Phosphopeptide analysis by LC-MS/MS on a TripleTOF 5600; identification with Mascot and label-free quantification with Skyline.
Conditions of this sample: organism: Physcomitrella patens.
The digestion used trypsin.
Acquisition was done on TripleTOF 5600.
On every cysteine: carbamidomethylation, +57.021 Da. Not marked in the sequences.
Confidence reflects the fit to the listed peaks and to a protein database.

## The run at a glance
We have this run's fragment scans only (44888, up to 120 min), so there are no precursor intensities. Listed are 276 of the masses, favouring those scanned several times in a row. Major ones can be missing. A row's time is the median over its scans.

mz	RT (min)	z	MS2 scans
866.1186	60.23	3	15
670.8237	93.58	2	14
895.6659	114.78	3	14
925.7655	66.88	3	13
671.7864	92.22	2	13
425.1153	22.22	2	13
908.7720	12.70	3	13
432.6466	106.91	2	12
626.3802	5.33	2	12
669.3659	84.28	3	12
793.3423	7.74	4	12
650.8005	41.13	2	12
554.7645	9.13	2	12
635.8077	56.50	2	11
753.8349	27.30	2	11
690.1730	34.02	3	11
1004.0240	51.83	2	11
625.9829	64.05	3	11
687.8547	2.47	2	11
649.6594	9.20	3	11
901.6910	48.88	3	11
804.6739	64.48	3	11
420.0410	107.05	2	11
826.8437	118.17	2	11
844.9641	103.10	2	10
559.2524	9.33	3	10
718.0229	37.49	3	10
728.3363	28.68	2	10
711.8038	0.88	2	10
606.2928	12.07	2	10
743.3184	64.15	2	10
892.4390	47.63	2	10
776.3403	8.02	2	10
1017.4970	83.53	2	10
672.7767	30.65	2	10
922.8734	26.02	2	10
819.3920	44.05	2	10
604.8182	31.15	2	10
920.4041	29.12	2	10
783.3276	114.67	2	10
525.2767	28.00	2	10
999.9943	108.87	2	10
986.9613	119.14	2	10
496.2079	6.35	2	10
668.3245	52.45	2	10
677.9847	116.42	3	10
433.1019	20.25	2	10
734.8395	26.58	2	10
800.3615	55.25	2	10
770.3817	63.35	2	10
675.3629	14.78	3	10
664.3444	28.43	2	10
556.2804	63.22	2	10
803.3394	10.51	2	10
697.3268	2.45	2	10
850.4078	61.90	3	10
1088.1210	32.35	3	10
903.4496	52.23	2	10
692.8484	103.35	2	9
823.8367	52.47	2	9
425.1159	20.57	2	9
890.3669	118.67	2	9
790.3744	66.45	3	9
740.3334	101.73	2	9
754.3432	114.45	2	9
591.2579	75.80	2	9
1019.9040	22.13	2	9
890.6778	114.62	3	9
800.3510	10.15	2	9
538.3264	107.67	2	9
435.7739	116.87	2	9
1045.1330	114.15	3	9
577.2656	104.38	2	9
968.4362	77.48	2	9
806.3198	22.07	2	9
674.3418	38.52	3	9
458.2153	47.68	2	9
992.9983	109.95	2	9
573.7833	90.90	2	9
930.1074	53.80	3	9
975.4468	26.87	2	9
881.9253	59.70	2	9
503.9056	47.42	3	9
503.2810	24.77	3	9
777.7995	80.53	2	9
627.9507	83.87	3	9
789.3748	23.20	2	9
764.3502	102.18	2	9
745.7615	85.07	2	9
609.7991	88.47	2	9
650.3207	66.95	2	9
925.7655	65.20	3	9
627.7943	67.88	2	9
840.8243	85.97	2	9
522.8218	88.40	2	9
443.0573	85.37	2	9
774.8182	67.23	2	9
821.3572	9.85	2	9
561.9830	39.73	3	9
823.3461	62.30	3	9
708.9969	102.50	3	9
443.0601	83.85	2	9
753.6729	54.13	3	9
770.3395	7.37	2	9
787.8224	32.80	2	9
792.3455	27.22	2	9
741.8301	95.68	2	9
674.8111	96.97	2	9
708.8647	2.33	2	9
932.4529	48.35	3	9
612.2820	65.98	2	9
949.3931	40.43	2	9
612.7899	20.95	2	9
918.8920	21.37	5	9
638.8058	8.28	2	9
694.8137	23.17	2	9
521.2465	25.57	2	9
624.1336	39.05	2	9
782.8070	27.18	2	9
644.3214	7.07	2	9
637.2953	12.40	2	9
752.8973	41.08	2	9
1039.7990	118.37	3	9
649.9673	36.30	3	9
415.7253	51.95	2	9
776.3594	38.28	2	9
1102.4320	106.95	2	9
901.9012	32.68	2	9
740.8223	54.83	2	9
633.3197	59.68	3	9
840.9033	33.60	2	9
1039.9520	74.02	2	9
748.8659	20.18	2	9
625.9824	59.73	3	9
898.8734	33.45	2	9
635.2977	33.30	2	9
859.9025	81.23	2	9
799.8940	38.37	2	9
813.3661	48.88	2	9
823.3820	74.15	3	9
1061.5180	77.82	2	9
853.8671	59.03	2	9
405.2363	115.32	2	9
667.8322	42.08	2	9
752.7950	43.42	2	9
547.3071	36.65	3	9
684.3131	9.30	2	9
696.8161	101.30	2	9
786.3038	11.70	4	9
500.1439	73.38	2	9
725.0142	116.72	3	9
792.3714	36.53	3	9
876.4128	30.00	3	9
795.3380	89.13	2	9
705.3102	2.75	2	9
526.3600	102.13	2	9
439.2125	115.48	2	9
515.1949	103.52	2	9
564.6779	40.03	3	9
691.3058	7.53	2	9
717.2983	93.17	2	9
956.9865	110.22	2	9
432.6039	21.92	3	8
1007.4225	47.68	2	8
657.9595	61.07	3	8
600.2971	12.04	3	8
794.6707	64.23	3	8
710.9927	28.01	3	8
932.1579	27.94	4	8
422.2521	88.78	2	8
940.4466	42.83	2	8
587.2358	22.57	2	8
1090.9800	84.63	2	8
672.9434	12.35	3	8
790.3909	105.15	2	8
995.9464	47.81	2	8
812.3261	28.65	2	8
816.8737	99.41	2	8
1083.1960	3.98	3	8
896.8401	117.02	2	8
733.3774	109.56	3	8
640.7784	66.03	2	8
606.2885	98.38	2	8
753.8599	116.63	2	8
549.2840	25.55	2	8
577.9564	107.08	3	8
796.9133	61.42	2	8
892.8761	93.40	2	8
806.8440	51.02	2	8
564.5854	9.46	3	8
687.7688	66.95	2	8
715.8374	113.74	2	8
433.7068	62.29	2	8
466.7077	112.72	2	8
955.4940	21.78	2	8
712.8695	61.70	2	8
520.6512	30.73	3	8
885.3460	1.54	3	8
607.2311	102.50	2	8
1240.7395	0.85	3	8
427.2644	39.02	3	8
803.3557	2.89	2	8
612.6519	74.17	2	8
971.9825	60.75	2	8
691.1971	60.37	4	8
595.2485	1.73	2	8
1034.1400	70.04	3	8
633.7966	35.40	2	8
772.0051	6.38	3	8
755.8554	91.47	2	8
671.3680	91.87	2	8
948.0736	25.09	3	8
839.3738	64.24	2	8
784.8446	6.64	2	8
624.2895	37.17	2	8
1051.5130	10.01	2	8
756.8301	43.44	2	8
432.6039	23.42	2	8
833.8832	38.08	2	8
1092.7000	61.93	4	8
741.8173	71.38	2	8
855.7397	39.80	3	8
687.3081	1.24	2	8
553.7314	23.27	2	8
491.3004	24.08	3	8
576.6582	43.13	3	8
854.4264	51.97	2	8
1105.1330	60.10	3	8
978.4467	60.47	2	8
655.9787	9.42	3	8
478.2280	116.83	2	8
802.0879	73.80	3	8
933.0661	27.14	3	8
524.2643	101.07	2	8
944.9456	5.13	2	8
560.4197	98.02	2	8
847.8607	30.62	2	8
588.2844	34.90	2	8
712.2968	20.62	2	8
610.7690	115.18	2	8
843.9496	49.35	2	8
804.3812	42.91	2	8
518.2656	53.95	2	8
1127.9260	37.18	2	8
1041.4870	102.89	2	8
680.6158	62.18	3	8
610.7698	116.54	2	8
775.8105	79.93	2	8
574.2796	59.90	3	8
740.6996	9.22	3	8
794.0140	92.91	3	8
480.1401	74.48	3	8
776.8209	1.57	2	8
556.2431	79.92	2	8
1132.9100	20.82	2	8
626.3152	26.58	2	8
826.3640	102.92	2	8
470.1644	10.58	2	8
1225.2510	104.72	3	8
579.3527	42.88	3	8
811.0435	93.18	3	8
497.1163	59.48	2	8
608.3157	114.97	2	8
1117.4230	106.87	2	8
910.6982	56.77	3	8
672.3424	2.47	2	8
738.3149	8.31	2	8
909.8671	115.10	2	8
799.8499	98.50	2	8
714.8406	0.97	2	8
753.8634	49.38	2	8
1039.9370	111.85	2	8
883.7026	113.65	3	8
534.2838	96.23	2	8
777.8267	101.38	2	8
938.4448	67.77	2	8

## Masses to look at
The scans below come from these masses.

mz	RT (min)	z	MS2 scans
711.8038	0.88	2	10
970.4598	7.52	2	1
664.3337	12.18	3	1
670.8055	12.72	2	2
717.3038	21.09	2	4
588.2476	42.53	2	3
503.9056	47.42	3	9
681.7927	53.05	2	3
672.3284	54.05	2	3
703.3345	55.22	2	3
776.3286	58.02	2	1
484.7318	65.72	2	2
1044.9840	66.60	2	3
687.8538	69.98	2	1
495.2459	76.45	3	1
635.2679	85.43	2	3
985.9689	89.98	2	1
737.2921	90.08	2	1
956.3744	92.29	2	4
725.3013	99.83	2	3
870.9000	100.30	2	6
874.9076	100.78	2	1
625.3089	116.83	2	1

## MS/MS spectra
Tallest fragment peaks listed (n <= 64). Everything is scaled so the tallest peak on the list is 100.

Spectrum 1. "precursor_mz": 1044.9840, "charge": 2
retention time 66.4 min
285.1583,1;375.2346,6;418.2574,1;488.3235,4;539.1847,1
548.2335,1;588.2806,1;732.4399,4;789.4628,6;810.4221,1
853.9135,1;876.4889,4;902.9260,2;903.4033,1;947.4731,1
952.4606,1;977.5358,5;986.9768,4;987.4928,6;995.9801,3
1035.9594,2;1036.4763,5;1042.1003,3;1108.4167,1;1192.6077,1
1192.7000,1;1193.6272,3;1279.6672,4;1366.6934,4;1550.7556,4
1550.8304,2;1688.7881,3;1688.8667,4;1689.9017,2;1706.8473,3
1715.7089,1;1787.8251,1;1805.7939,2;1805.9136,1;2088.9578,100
Peak assignments: 375.2346 y3 +SLR | 488.3235 y4 +L | 732.4399 y6 +PF | 789.4628 y7 +G | 876.4889 y8 +S | 977.5358 y9 +T | 1279.6672 y12 +SSQ | 1366.6934 y13 +S | 1550.7556 y15 +PS | 902.9260 y17^2 +SS(+79.97) | 952.4606 y18^2 +V | 285.1583 b3 +NAV | 539.1847 b5 +SS(+79.97) | 1706.8473 y17-H3PO4 | 853.9135 y17-H3PO4^2 | 1805.9136 y18-H3PO4 | 995.9801 parent-H3PO4^2 | 1035.9594 parent-H2O^2 | 1036.4763 parent-NH3^2 | 2088.9578 parent
Leading candidate: NAVSS(+79.97)PSSSSQTSGPFLSLR
Confidence: leaning
Other contenders: NAVS(+79.97)SPSSSSQTSGPFLSLR (doubtful)
Too few site-determining ions to place the modification firmly.

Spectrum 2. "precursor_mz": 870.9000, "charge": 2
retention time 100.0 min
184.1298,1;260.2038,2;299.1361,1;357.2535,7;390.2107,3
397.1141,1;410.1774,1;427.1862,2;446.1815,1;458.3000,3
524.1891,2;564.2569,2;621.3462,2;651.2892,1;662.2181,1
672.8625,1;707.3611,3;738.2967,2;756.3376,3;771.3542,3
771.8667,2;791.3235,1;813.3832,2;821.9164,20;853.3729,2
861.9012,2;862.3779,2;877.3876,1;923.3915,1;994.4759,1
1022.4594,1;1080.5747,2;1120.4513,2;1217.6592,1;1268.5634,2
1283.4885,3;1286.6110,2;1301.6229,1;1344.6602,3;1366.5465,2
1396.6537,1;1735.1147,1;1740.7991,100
Peak assignments: 357.2535 y3 +PLK | 458.3000 y4 +T | 672.8625 y13^2 | 756.3376 y14^2 +S(+79.97) | 397.1141 b3 +TQS(+79.97) | 662.2181 b6 +GAH | 1120.4513 b11 | 1283.4885 b12 +Y | 707.3611 y14-H3PO4^2 | 299.1361 b3-H3PO4 | 427.1862 b5-H3PO4 | 564.2569 b6-H3PO4 | 651.2892 b7-H3PO4 | 923.3915 b10-H3PO4 | 1022.4594 b11-H3PO4 | 1366.5465 b13-H2O | 821.9164 parent-H3PO4^2 | 861.9012 parent-H2O^2 | 862.3779 parent-NH3^2 | 1740.7991 parent
Leading candidate: TQS(+79.97)GAHSSNAVYTPLK
Confidence: fairly confident
Other contenders: T(+79.97)QSGAHSSNAVYTPLK (doubtful)
Too few site-determining ions to place the modification firmly.

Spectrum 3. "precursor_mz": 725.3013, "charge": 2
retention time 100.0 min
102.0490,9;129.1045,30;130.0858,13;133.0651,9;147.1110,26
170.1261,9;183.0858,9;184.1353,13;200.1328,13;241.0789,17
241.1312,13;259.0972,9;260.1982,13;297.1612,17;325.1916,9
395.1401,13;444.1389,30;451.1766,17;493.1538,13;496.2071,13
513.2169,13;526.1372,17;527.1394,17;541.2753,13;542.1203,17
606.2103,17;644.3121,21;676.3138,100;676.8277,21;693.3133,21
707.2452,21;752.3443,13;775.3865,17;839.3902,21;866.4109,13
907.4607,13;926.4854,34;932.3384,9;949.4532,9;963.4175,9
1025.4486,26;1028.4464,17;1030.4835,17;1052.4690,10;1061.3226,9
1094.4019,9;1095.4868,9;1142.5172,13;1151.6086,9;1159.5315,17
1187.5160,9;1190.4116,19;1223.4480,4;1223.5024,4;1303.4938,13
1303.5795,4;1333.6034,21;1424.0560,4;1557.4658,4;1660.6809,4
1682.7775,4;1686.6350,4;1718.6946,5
Peak assignments: 147.1110 y1 +K | 260.1982 y2 +I | 752.3443 y6 | 839.3902 y7 +S | 1025.4486 y8 +W | 932.3384 b7 | 1190.4116 b9 +EE | 1303.4938 b10 +I | 130.0858 y1-NH3 | 775.3865 y7-CH4SO | 1223.5024 y10-H3PO4 | 676.3138 parent-H3PO4^2
Leading candidate: KES(+79.97)WSSM(+15.99)EEIK
Confidence: fairly confident
Other contenders: KESWS(+79.97)SM(+15.99)EEIK (doubtful)
Too few site-determining ions to place the modification firmly.

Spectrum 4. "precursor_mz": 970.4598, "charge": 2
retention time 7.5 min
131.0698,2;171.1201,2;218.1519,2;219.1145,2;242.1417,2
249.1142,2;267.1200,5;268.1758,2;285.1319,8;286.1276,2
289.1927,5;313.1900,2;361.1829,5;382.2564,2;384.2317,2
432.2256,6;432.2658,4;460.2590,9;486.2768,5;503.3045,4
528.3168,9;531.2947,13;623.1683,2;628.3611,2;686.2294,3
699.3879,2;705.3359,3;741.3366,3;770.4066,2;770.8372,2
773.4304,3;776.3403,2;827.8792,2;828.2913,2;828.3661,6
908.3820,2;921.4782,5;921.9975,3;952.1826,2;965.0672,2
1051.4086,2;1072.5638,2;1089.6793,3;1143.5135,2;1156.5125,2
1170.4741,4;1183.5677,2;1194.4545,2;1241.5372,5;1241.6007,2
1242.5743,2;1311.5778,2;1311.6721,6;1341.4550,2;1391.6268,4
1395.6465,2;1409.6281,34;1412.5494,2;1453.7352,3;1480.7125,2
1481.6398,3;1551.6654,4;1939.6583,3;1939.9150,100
Peak assignments: 218.1519 y2 +AK | 289.1927 y3 +A | 528.3168 y6 +PAA | 773.4304 y9 +SSA | 1241.5372 y13 | 1409.6281 y15 +PA | 705.3359 y15^2 | 219.1145 b2 +FA | 460.2590 b5 +VAA | 531.2947 b6 +A | 628.3611 b7 +P | 699.3879 b8 +A | 1311.6721 y15-H3PO4 | 1391.6268 y15-H2O | 1453.7352 y17-H3PO4 | 432.2658 a5 | 503.3045 a6 | 921.4782 parent-H3PO4^2 | 313.1900 internal AVAA
Leading candidate: FAVAAAPAATES(+79.97)SSAPAAAAK
Confidence: tentative
Other contenders: FAVAAAPAAT(+79.97)ESSSAPAAAAK (doubtful); FAVAAAPAATESSS(+79.97)APAAAAK (doubtful); FAVAAAPAATESS(+79.97)SAPAAAAK (doubtful)
Too few site-determining ions to place the modification firmly.

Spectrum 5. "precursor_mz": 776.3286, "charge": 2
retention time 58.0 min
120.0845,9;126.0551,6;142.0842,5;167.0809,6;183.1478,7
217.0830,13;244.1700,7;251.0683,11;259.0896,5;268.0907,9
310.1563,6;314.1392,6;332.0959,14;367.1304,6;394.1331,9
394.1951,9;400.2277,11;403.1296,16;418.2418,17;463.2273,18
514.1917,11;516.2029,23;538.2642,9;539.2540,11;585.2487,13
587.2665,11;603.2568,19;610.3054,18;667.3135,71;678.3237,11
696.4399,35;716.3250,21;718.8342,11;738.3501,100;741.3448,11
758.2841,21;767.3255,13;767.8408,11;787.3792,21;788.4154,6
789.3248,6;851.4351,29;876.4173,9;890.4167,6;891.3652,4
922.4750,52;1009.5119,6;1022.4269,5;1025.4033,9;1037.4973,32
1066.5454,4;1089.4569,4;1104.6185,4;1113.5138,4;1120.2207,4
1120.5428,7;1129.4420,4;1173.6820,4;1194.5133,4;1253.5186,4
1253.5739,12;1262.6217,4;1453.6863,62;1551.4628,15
Peak assignments: 463.2273 y4 | 667.3135 y6 +GF | 738.3501 y7 +A | 851.4351 y8 +L | 922.4750 y9 +A | 1037.4973 y10 +D | 1120.5428 y11-CH4SO | 716.3250 b7-H3PO4 | 767.3255 parent-H2O^2
Leading candidate: S(+79.97)LSM(+15.99)DALAGFNSSR
Confidence: tentative
Other contenders: SLS(+79.97)M(+15.99)DALAGFNSSR (tentative)
Too few site-determining ions to place the modification firmly.

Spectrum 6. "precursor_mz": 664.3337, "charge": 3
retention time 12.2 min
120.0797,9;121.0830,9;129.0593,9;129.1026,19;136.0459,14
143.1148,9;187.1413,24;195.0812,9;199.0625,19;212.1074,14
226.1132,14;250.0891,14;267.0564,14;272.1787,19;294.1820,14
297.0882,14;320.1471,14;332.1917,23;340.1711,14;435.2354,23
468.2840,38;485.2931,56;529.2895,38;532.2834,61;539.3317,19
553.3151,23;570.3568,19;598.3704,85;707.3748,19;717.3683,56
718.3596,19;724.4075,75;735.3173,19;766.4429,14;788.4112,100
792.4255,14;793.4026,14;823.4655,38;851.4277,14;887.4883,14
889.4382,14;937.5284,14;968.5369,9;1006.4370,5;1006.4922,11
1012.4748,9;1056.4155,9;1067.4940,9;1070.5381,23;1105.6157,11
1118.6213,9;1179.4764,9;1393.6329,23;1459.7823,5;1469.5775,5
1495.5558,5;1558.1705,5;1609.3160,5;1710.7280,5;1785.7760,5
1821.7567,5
Peak assignments: 435.2354 y3 +M(+15.99)IR | 532.2834 y4 +P | 717.3683 y6 +NA | 788.4112 y7 +A | 887.4883 y8 +V | 1393.6329 y12 | 598.3704 b5 | 823.4655 b7 +PQ | 937.5284 b8 +N | 539.3317 y5-CH4SO | 724.4075 y7-CH4SO | 1070.5381 y10-H3PO4 | 1105.6157 b10-H3PO4 | 553.3151 b10-H3PO4^2 | 187.1413 a2
Leading candidate: TLNRIPQNS(+79.97)VANAPM(+15.99)IR
Confidence: confident
Other contenders: none close

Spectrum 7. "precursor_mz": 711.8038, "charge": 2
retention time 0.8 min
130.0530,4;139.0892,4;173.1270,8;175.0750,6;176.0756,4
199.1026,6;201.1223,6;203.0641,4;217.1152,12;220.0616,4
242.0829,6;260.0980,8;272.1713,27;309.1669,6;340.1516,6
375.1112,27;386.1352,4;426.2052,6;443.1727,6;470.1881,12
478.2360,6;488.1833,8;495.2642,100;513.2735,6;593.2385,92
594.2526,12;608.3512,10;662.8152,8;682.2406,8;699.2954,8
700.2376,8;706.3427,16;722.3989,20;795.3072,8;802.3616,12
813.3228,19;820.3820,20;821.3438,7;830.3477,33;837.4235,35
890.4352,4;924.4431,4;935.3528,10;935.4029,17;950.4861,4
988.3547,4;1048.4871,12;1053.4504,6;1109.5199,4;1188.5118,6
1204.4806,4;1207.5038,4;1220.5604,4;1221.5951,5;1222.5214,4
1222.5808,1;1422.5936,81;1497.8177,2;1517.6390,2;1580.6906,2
Peak assignments: 272.1713 y2 +PR | 593.2385 y5 +PGS(+79.97) | 820.3820 y7 +NL | 935.4029 y8 +D | 1048.4871 y9 +L | 203.0641 b2 +DS | 375.1112 b4 +GD | 830.3477 b8 | 495.2642 y5-H3PO4 | 608.3512 y6-H3PO4 | 722.3989 y7-H3PO4 | 802.3616 y7-H2O | 837.4235 y8-H3PO4 | 470.1881 b5-H2O | 700.2376 b7-NH3 | 813.3228 b8-NH3 | 1053.4504 b11-H3PO4 | 662.8152 parent-H3PO4^2 | 1422.5936 parent
Leading candidate: DSGDLDNLPGS(+79.97)PR
Confidence: fairly confident
Other contenders: none close

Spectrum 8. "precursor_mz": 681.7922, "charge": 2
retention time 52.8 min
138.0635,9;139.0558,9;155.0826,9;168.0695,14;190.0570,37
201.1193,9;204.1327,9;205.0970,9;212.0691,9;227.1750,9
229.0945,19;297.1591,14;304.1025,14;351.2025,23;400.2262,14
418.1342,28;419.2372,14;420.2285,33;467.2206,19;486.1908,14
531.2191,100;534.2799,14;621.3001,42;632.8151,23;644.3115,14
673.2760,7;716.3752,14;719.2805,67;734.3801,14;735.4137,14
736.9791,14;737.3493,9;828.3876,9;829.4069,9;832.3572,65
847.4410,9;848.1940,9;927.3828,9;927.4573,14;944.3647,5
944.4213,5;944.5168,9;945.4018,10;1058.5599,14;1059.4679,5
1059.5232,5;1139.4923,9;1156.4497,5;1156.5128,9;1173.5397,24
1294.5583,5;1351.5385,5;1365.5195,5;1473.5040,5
Peak assignments: 204.1327 y2 +GK | 351.2025 y3 +F | 719.2805 y6 +SNS(+79.97) | 832.3572 y7 +L | 1059.4679 y9 +NL | 1173.5397 y10 +N | 190.0570 b1 +(+42.01)-M(+15.99) | 418.1342 b3 +NN | 531.2191 b4 +L | 644.3115 b5 +L | 420.2285 y4-H3PO4 | 621.3001 y6-H3PO4 | 734.3801 y7-H3PO4 | 1156.5128 y10-NH3 | 467.2206 b4-CH4SO | 632.8151 parent-H3PO4^2 | 673.2760 parent-NH3^2 | 205.0970 internal FG | 227.1750 internal LL | 229.0945 internal NN
Leading candidate: (+42.01)-M(+15.99)NNLLSNS(+79.97)FGK
Confidence: confident
Other contenders: none close

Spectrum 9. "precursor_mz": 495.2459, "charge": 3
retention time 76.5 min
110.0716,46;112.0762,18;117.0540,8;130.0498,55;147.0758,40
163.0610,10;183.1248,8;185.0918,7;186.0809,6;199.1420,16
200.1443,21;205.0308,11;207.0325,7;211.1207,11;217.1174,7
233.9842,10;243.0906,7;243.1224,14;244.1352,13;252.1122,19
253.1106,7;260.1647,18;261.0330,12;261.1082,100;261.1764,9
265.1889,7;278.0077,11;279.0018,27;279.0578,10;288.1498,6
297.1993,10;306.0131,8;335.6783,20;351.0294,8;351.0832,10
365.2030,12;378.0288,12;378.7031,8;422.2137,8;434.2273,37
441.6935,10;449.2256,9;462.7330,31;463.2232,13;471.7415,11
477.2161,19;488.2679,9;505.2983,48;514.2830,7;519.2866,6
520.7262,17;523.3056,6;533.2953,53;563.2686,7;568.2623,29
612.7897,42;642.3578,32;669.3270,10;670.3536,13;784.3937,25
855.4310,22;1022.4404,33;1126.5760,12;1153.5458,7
Peak assignments: 147.0758 y1 +Q | 260.1647 y2 +L | 365.2030 b3 +RAH | 441.6935 b7^2 | 477.2161 b8^2 +A | 520.7262 b9^2 +S | 1153.5458 b10 +I | 612.7897 b11^2 +A | 669.3270 b12^2 +L | 130.0498 y1-NH3 | 514.2830 y5-NH3 | 211.1207 b2-NH3 | 434.2273 b4-H3PO4 | 533.2953 b5-H3PO4 | 670.3536 b6-H3PO4 | 335.6783 b6-H3PO4^2 | 784.3937 b7-H3PO4 | 855.4310 b8-H3PO4 | 1022.4404 b9-H2O | 471.7415 b9-H3PO4^2 | 568.2623 b10-H2O^2 | 1126.5760 b11-H3PO4 | 252.1122 internal HN | 110.0716 H immonium
Leading candidate: RAHS(+79.97)VHNASIALQ
Confidence: confident
Other contenders: none close

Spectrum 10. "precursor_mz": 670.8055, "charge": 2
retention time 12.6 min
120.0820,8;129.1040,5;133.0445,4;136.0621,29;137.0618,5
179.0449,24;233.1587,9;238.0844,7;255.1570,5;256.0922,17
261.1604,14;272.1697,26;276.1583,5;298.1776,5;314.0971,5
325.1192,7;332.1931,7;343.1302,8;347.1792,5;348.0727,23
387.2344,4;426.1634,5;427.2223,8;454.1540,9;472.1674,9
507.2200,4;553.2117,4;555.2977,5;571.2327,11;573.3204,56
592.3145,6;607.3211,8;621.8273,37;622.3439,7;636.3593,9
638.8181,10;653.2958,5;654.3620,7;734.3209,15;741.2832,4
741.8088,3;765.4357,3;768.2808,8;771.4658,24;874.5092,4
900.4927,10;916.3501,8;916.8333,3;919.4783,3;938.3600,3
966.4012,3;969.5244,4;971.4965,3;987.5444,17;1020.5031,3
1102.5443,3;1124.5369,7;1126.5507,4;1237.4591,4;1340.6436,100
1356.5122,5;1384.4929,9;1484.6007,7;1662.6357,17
Peak assignments: 276.1583 y2 +EK | 573.3204 y5 +PSL | 771.4658 y7 +VV | 900.4927 y8 +E | 987.5444 y9 +S | 1102.5443 y10 +D | 768.2808 b7 | 969.5244 y9-H2O | 256.0922 b3-H3PO4 | 343.1302 b4-H3PO4 | 472.1674 b5-H3PO4 | 571.2327 b6-H3PO4 | 298.1776 internal PSL
Leading candidate: S(+79.97)ADSEVVPSLEK
Confidence: confident
Other contenders: none close

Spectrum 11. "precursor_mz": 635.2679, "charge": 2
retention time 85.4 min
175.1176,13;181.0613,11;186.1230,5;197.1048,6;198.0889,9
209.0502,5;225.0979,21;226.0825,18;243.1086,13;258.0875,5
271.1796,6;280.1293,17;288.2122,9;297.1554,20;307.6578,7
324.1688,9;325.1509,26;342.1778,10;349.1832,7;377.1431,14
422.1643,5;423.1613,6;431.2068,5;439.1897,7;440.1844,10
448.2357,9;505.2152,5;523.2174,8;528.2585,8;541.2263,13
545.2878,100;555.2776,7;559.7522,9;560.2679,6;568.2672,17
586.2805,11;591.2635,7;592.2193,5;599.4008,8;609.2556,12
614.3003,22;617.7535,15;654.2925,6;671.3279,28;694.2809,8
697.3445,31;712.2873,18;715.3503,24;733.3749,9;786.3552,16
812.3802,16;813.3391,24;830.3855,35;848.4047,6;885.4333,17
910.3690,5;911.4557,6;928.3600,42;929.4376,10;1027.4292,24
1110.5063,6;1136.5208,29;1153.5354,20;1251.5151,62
Peak assignments: 175.1176 y1 +R | 448.2357 y3 +CL | 545.2878 y4 +P | 712.2873 y5 +S(+79.97) | 813.3391 y6 +T | 928.3600 y7 +D | 1027.4292 y8 +V | 243.1086 b2 +QN | 342.1778 b3 +V | 271.1796 y2-NH3 | 431.2068 y3-NH3 | 528.2585 y4-NH3 | 694.2809 y5-H2O | 307.6578 y5-H3PO4^2 | 715.3503 y6-H3PO4 | 830.3855 y7-H3PO4 | 505.2152 y8-H2O^2 | 225.0979 b2-H2O | 226.0825 b2-NH3 | 324.1688 b3-H2O | 325.1509 b3-NH3 | 439.1897 b4-H2O | 440.1844 b4-NH3 | 541.2263 b5-NH3 | 586.2805 parent-H3PO4^2
Leading candidate: QNVDTS(+79.97)PCLR
Confidence: confident
Other contenders: none close

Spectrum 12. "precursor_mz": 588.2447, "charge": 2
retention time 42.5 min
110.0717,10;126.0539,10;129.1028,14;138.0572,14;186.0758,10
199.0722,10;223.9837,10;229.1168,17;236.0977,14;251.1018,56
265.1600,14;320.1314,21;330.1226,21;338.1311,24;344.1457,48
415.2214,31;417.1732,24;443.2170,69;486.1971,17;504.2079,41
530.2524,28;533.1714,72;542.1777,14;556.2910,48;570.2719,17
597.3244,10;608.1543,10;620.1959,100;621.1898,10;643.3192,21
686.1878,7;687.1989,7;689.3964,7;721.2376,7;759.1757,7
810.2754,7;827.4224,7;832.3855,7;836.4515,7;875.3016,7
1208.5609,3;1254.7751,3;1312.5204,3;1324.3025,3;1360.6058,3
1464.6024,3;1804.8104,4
Peak assignments: 533.1714 y4 | 620.1959 y5 +S | 229.1168 b2 +ID | 344.1457 b3 +D | 443.2170 b4 +V | 556.2910 b5 +I | 643.3192 b6 +S | 827.4224 b8 +PS | 251.1018 y2-H3PO4 | 338.1311 y3-H3PO4 | 415.2214 a4
Leading candidate: IDDVISPSS(+79.97)Y
Confidence: fairly confident
Other contenders: IDDVISPSSY(+79.97) (doubtful)
Too few site-determining ions to place the modification firmly.

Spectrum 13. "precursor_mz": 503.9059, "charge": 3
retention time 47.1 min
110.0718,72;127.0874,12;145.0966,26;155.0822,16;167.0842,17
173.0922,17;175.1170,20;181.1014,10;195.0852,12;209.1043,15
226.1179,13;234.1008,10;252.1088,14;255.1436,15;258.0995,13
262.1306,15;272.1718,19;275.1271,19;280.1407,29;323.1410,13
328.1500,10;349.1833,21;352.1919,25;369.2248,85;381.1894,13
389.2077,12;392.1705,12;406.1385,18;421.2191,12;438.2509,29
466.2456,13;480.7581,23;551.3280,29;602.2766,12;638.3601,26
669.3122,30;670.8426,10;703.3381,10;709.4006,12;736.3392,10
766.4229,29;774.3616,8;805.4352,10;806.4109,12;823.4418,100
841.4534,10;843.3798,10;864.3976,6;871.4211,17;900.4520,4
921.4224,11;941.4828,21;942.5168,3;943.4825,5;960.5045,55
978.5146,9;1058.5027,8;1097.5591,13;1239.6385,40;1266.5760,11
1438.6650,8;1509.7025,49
Peak assignments: 175.1170 y1 +R | 272.1718 y2 +P | 369.2248 y3 +P | 736.3392 y6 +SLS(+79.97) | 864.3976 y8 +GA | 921.4224 y9 +G | 1266.5760 y12 +AHH | 669.3122 y13^2 +A | 1438.6650 y14 +T | 173.0922 b2 +AT | 774.3616 b9 | 255.1436 y2-NH3 | 438.2509 y4-H3PO4 | 551.3280 y5-H3PO4 | 638.3601 y6-H3PO4 | 709.4006 y7-H3PO4 | 766.4229 y8-H3PO4 | 823.4418 y9-H3PO4 | 960.5045 y10-H3PO4 | 480.7581 y10-H3PO4^2 | 1097.5591 y11-H3PO4 | 1239.6385 y13-H3PO4 | 670.8426 y14-H3PO4^2 | 155.0822 b2-H2O | 226.1179 b3-H2O | 843.3798 b10-H2O | 145.0966 a2 | 1509.7025 parent | 209.1043 internal AH | 252.1088 internal HGG | 275.1271 internal HH | 280.1407 internal AAH | 381.1894 internal TAAH | 110.0718 H immonium
Leading candidate: ATAAHHGGASLS(+79.97)PPR
Confidence: confident
Other contenders: none close

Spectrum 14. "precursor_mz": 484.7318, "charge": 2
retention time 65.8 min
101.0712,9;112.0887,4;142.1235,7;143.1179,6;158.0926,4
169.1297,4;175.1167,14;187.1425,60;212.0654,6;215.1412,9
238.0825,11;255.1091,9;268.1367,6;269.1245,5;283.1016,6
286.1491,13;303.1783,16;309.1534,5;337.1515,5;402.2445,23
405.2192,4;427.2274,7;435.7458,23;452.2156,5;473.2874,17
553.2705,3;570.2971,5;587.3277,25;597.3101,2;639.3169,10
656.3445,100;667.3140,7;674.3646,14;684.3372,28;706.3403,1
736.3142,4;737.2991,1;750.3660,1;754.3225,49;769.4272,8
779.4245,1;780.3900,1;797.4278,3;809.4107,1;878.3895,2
Peak assignments: 175.1167 y1 +R | 303.1783 y2 +Q | 402.2445 y3 +V | 473.2874 y4 +A | 587.3277 y5 +N | 754.3225 y6 +S(+79.97) | 215.1412 b2 +TI | 158.0926 y1-NH3 | 286.1491 y2-NH3 | 570.2971 y5-NH3 | 656.3445 y6-H3PO4 | 736.3142 y6-H2O | 737.2991 y6-NH3 | 769.4272 y7-H3PO4 | 187.1425 a2 | 435.7458 parent-H3PO4^2 | 101.0712 Q immonium | 112.0887 R-NH3 immonium
Leading candidate: TIS(+79.97)NAVQR
Confidence: confident
Other contenders: none close

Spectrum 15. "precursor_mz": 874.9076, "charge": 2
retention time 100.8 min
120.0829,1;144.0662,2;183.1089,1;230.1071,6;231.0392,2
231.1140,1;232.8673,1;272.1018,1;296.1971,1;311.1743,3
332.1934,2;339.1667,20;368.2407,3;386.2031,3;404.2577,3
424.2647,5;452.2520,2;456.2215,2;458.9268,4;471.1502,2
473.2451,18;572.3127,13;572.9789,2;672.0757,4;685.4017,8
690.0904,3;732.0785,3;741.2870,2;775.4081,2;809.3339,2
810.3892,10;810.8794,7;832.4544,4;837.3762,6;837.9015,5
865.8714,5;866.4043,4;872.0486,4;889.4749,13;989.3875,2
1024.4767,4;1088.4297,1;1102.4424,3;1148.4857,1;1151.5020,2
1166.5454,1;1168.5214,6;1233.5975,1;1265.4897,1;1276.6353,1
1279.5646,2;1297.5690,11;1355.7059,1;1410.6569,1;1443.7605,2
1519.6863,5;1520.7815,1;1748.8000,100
Peak assignments: no assignments
Leading candidate: no confident match

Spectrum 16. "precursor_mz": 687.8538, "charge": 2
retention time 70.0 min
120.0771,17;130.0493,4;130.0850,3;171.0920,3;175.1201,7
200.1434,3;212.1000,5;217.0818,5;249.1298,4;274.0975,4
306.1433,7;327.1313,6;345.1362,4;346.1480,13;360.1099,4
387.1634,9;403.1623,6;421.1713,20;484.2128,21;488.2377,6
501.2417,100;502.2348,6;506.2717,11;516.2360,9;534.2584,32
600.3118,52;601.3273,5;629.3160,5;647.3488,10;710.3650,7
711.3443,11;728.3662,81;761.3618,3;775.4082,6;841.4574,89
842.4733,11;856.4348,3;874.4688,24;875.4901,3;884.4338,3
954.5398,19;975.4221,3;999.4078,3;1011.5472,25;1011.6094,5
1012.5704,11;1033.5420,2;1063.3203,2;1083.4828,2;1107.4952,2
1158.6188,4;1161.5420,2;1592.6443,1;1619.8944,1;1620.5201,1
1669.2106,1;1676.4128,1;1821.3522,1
Peak assignments: 175.1201 y1 +R | 501.2417 y4 +PND | 600.3118 y5 +V | 728.3662 y6 +Q | 841.4574 y7 +I | 954.5398 y8 +L | 1011.5472 y9 +G | 1158.6188 y10 +F | 217.0818 b2 +DT | 421.1713 b4 +FG | 534.2584 b5 +L | 647.3488 b6 +I | 775.4082 b7 +Q | 874.4688 b8 +V | 387.1634 y3-NH3 | 484.2128 y4-NH3 | 710.3650 y6-H2O | 711.3443 y6-NH3 | 403.1623 b4-H2O | 516.2360 b5-H2O | 306.1433 internal TFG | 327.1313 internal PND
Leading candidate: DTFGLIQVPNDR
Confidence: confident
Other contenders: none close

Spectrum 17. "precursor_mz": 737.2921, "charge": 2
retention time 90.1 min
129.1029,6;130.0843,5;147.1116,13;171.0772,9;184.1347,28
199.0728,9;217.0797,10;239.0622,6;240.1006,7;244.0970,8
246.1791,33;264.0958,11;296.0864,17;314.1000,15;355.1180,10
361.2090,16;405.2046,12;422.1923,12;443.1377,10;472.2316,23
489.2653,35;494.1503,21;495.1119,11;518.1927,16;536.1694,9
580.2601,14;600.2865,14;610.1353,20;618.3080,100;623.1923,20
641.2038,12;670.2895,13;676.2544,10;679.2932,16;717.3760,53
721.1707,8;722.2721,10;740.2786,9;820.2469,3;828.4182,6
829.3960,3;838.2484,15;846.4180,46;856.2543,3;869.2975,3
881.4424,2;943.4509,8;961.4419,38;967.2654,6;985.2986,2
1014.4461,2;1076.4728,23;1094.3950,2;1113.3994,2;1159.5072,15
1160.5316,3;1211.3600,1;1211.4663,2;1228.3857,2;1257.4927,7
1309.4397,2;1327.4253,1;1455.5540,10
Peak assignments: 147.1116 y1 +K | 246.1791 y2 +V | 361.2090 y3 +D | 489.2653 y4 +Q | 618.3080 y5 +E | 717.3760 y6 +V | 846.4180 y7 +E | 961.4419 y8 +D | 1076.4728 y9 +D | 1257.4927 y10 +T(+79.97) | 217.0797 b2 +ES | 856.2543 b7 | 985.2986 b8 +E | 1228.3857 b10 +QD | 129.1029 y1-H2O | 130.0843 y1-NH3 | 472.2316 y4-NH3 | 828.4182 y7-H2O | 829.3960 y7-NH3 | 1159.5072 y10-H3PO4 | 580.2601 y10-H3PO4^2 | 199.0728 b2-H2O | 495.1119 b4-H2O | 610.1353 b5-H2O | 838.2484 b7-H2O | 1211.3600 b10-NH3 | 1309.4397 b11-H2O
Leading candidate: EST(+79.97)DDEVEQDVK
Confidence: fairly confident
Other contenders: none close

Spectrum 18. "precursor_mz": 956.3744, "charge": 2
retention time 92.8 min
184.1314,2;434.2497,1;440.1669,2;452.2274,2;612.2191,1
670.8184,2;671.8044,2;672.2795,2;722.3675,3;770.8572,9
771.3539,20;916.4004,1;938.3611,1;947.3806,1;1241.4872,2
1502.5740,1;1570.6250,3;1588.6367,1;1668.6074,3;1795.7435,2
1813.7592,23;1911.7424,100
Peak assignments: 452.2274 y4 | 1241.4872 y11 | 1668.6074 y14 +PS(+79.97)Y | 1570.6250 y14-H3PO4 | 947.3806 parent-H2O^2 | 1911.7424 parent
Leading candidate: SRPS(+79.97)YGEEESEEGGYR
Confidence: doubtful
Other contenders: S(+79.97)RPSYGEEESEEGGYR (doubtful)
Too few site-determining ions to place the modification firmly.

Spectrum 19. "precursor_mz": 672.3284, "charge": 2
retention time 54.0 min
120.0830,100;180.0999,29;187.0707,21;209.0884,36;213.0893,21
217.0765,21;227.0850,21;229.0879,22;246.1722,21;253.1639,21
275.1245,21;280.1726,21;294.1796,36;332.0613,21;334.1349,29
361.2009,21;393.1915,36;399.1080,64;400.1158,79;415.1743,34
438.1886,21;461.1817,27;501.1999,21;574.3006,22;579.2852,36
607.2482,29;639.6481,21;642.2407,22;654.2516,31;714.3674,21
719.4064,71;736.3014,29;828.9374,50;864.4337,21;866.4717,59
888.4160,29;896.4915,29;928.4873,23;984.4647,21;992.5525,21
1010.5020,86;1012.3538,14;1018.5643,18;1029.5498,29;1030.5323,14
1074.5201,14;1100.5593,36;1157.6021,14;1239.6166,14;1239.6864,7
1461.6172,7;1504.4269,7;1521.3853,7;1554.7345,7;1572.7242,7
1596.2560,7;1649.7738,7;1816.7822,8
Peak assignments: 719.4064 y7 | 866.4717 y8 +F | 1010.5020 y10 +GS | 1157.6021 y11 +F | 579.2852 y11^2 | 187.0707 b2 +DA | 334.1349 b3 +F | 607.2482 b6-H2O | 120.0830 F immonium
Leading candidate: DAFGSFGTVTDVK
Confidence: fairly confident
Other contenders: none close

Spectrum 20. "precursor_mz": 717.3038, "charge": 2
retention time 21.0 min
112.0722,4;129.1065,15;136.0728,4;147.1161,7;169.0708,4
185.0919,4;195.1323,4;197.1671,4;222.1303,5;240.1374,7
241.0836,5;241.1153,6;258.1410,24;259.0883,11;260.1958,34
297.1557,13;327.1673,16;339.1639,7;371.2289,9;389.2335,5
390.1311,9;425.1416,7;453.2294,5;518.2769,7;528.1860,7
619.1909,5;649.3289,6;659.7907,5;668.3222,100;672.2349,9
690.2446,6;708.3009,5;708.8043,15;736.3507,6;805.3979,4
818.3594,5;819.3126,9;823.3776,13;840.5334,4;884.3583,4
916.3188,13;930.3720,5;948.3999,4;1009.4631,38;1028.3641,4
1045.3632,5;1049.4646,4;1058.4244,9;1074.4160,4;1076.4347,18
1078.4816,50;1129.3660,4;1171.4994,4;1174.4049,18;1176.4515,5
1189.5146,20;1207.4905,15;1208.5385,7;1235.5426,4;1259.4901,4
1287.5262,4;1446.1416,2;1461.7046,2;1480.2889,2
Relative to scan 3, the neutral mass is about 15.99 Da lighter. Recurring here: that scan's y2. Moved by the same mass: scan 3's b9 to 1174.4049, y6 to 736.3507, y7 to 823.3776, y8 to 1009.4631.
Peak assignments: 260.1958 y2 +IK | 389.2335 y3 +E | 518.2769 y4 +E | 649.3289 y5 +M | 736.3507 y6 +S | 823.3776 y7 +S | 1009.4631 y8 +W | 1176.4515 y9 +S(+79.97) | 258.1410 b2 +KE | 425.1416 b3 +S(+79.97) | 916.3188 b7 | 1045.3632 b8 +E | 1174.4049 b9 +E | 371.2289 y3-H2O | 1078.4816 y9-H3PO4 | 240.1374 b2-H2O | 241.1153 b2-NH3 | 327.1673 b3-H3PO4 | 818.3594 b7-H3PO4 | 1076.4347 b9-H3PO4 | 1189.5146 b10-H3PO4 | 668.3222 parent-H3PO4^2 | 708.3009 parent-H2O^2 | 390.1311 internal MEE
Leading candidate: KES(+79.97)WSSMEEIK
Confidence: confident
Other contenders: none close

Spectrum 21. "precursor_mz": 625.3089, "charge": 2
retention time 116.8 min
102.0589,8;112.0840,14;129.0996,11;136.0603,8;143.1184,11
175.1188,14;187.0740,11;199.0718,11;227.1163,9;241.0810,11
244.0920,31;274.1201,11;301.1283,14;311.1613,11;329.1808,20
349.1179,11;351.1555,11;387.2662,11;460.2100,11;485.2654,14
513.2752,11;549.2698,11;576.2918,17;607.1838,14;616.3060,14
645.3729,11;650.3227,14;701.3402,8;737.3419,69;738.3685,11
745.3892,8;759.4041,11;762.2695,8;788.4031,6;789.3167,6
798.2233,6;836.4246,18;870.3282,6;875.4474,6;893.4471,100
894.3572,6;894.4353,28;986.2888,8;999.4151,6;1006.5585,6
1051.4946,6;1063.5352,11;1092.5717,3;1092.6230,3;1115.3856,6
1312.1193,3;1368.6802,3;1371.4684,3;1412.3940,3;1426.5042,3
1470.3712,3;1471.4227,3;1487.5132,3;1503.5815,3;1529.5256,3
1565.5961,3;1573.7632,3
Peak assignments: 549.2698 y4 | 650.3227 y5 +T | 737.3419 y6 +S | 836.4246 y7 +V | 893.4471 y8 +G | 1063.5352 y10 +GL | 187.0740 b2 +AD | 244.0920 b3 +G | 513.2752 b6 +LGV | 701.3402 b8 +ST | 616.3060 parent-H2O^2 | 349.1179 internal STC
Leading candidate: ADGLGVSTCIEK
Confidence: confident
Other contenders: none close

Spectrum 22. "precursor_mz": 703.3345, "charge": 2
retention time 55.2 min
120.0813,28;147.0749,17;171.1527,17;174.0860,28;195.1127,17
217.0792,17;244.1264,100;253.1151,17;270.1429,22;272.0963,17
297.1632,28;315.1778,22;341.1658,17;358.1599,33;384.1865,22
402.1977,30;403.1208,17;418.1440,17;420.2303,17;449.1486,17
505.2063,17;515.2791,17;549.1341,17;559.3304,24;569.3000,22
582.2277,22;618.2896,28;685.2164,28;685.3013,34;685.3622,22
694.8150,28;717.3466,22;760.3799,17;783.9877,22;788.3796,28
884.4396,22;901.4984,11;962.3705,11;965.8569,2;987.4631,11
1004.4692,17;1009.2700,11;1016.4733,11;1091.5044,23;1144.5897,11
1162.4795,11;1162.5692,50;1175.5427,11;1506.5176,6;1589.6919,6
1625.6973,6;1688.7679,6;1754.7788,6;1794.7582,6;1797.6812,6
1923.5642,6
Peak assignments: 147.0749 y1 +Q | 244.1264 y2 +P | 505.2063 y4 +M(+15.99)N | 618.2896 y5 +L | 1004.4692 y9 | 1091.5044 y10 +S | 402.1977 b4 | 515.2791 b5 +L | 717.3466 b7 +SD | 788.3796 b8 +A | 987.4631 y9-NH3 | 384.1865 b4-H2O | 884.4396 b9-NH3 | 174.0860 a2 | 760.3799 a8 | 694.8150 parent-NH3^2
Leading candidate: NSLSLSDALM(+15.99)NPQ
Confidence: confident
Other contenders: none close

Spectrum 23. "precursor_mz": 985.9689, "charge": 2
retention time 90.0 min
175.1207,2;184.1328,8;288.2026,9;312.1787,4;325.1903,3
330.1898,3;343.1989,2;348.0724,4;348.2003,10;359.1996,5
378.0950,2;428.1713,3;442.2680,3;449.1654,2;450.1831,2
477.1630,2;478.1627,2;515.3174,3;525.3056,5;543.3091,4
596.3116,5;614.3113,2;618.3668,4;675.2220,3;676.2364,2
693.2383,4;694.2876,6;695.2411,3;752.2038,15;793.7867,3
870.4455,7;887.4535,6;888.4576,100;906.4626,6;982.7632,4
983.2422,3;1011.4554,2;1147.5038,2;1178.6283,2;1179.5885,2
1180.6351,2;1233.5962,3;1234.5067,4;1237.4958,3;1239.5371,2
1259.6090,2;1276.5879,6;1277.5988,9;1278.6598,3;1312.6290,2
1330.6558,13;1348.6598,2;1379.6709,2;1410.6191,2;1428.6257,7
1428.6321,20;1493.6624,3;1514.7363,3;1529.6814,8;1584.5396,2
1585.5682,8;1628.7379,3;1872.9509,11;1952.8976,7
Peak assignments: 175.1207 y1 +R | 359.1996 y3 +PS | 694.2876 y6 +PAS(+79.97) | 1147.5038 y10 | 1234.5067 y11 +S | 1428.6257 y13 +PP | 1529.6814 y14 +T | 1628.7379 y15 +V | 343.1989 b3 +LTQ | 442.2680 b4 +V | 543.3091 b5 +T | 596.3116 y6-H3PO4 | 1233.5962 y12-H3PO4 | 1330.6558 y13-H3PO4 | 1410.6191 y13-H2O | 325.1903 b3-H2O | 525.3056 b5-H2O | 1514.7363 b15-H3PO4 | 515.3174 a5
Leading candidate: LTQVTPPSTQSHPAS(+79.97)PSR
Confidence: confident
Other contenders: none close

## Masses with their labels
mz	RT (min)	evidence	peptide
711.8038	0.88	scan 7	DSGDLDNLPGS(+79.97)PR
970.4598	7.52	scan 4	FAVAAAPAATES(+79.97)SSAPAAAAK (site uncertain)
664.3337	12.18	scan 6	TLNRIPQNS(+79.97)VANAPM(+15.99)IR
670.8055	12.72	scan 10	S(+79.97)ADSEVVPSLEK
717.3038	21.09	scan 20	KES(+79.97)WSSMEEIK
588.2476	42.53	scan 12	IDDVISPSS(+79.97)Y (site uncertain)
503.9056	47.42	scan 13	ATAAHHGGASLS(+79.97)PPR
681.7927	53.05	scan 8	(+42.01)-M(+15.99)NNLLSNS(+79.97)FGK
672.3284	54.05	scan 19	DAFGSFGTVTDVK
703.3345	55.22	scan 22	NSLSLSDALM(+15.99)NPQ
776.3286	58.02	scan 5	S(+79.97)LSM(+15.99)DALAGFNSSR (site uncertain)
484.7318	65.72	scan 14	TIS(+79.97)NAVQR
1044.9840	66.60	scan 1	NAVSS(+79.97)PSSSSQTSGPFLSLR (site uncertain)
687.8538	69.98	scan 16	DTFGLIQVPNDR
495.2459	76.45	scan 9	RAHS(+79.97)VHNASIALQ
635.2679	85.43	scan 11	QNVDTS(+79.97)PCLR
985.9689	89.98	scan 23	LTQVTPPSTQSHPAS(+79.97)PSR
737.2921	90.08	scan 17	EST(+79.97)DDEVEQDVK
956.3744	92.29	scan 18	SRPS(+79.97)YGEEESEEGGYR (only a guess)
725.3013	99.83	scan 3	KES(+79.97)WSSM(+15.99)EEIK (site uncertain)
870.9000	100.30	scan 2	TQS(+79.97)GAHSSNAVYTPLK (site uncertain)
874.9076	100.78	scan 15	unassigned
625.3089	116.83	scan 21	ADGLGVSTCIEK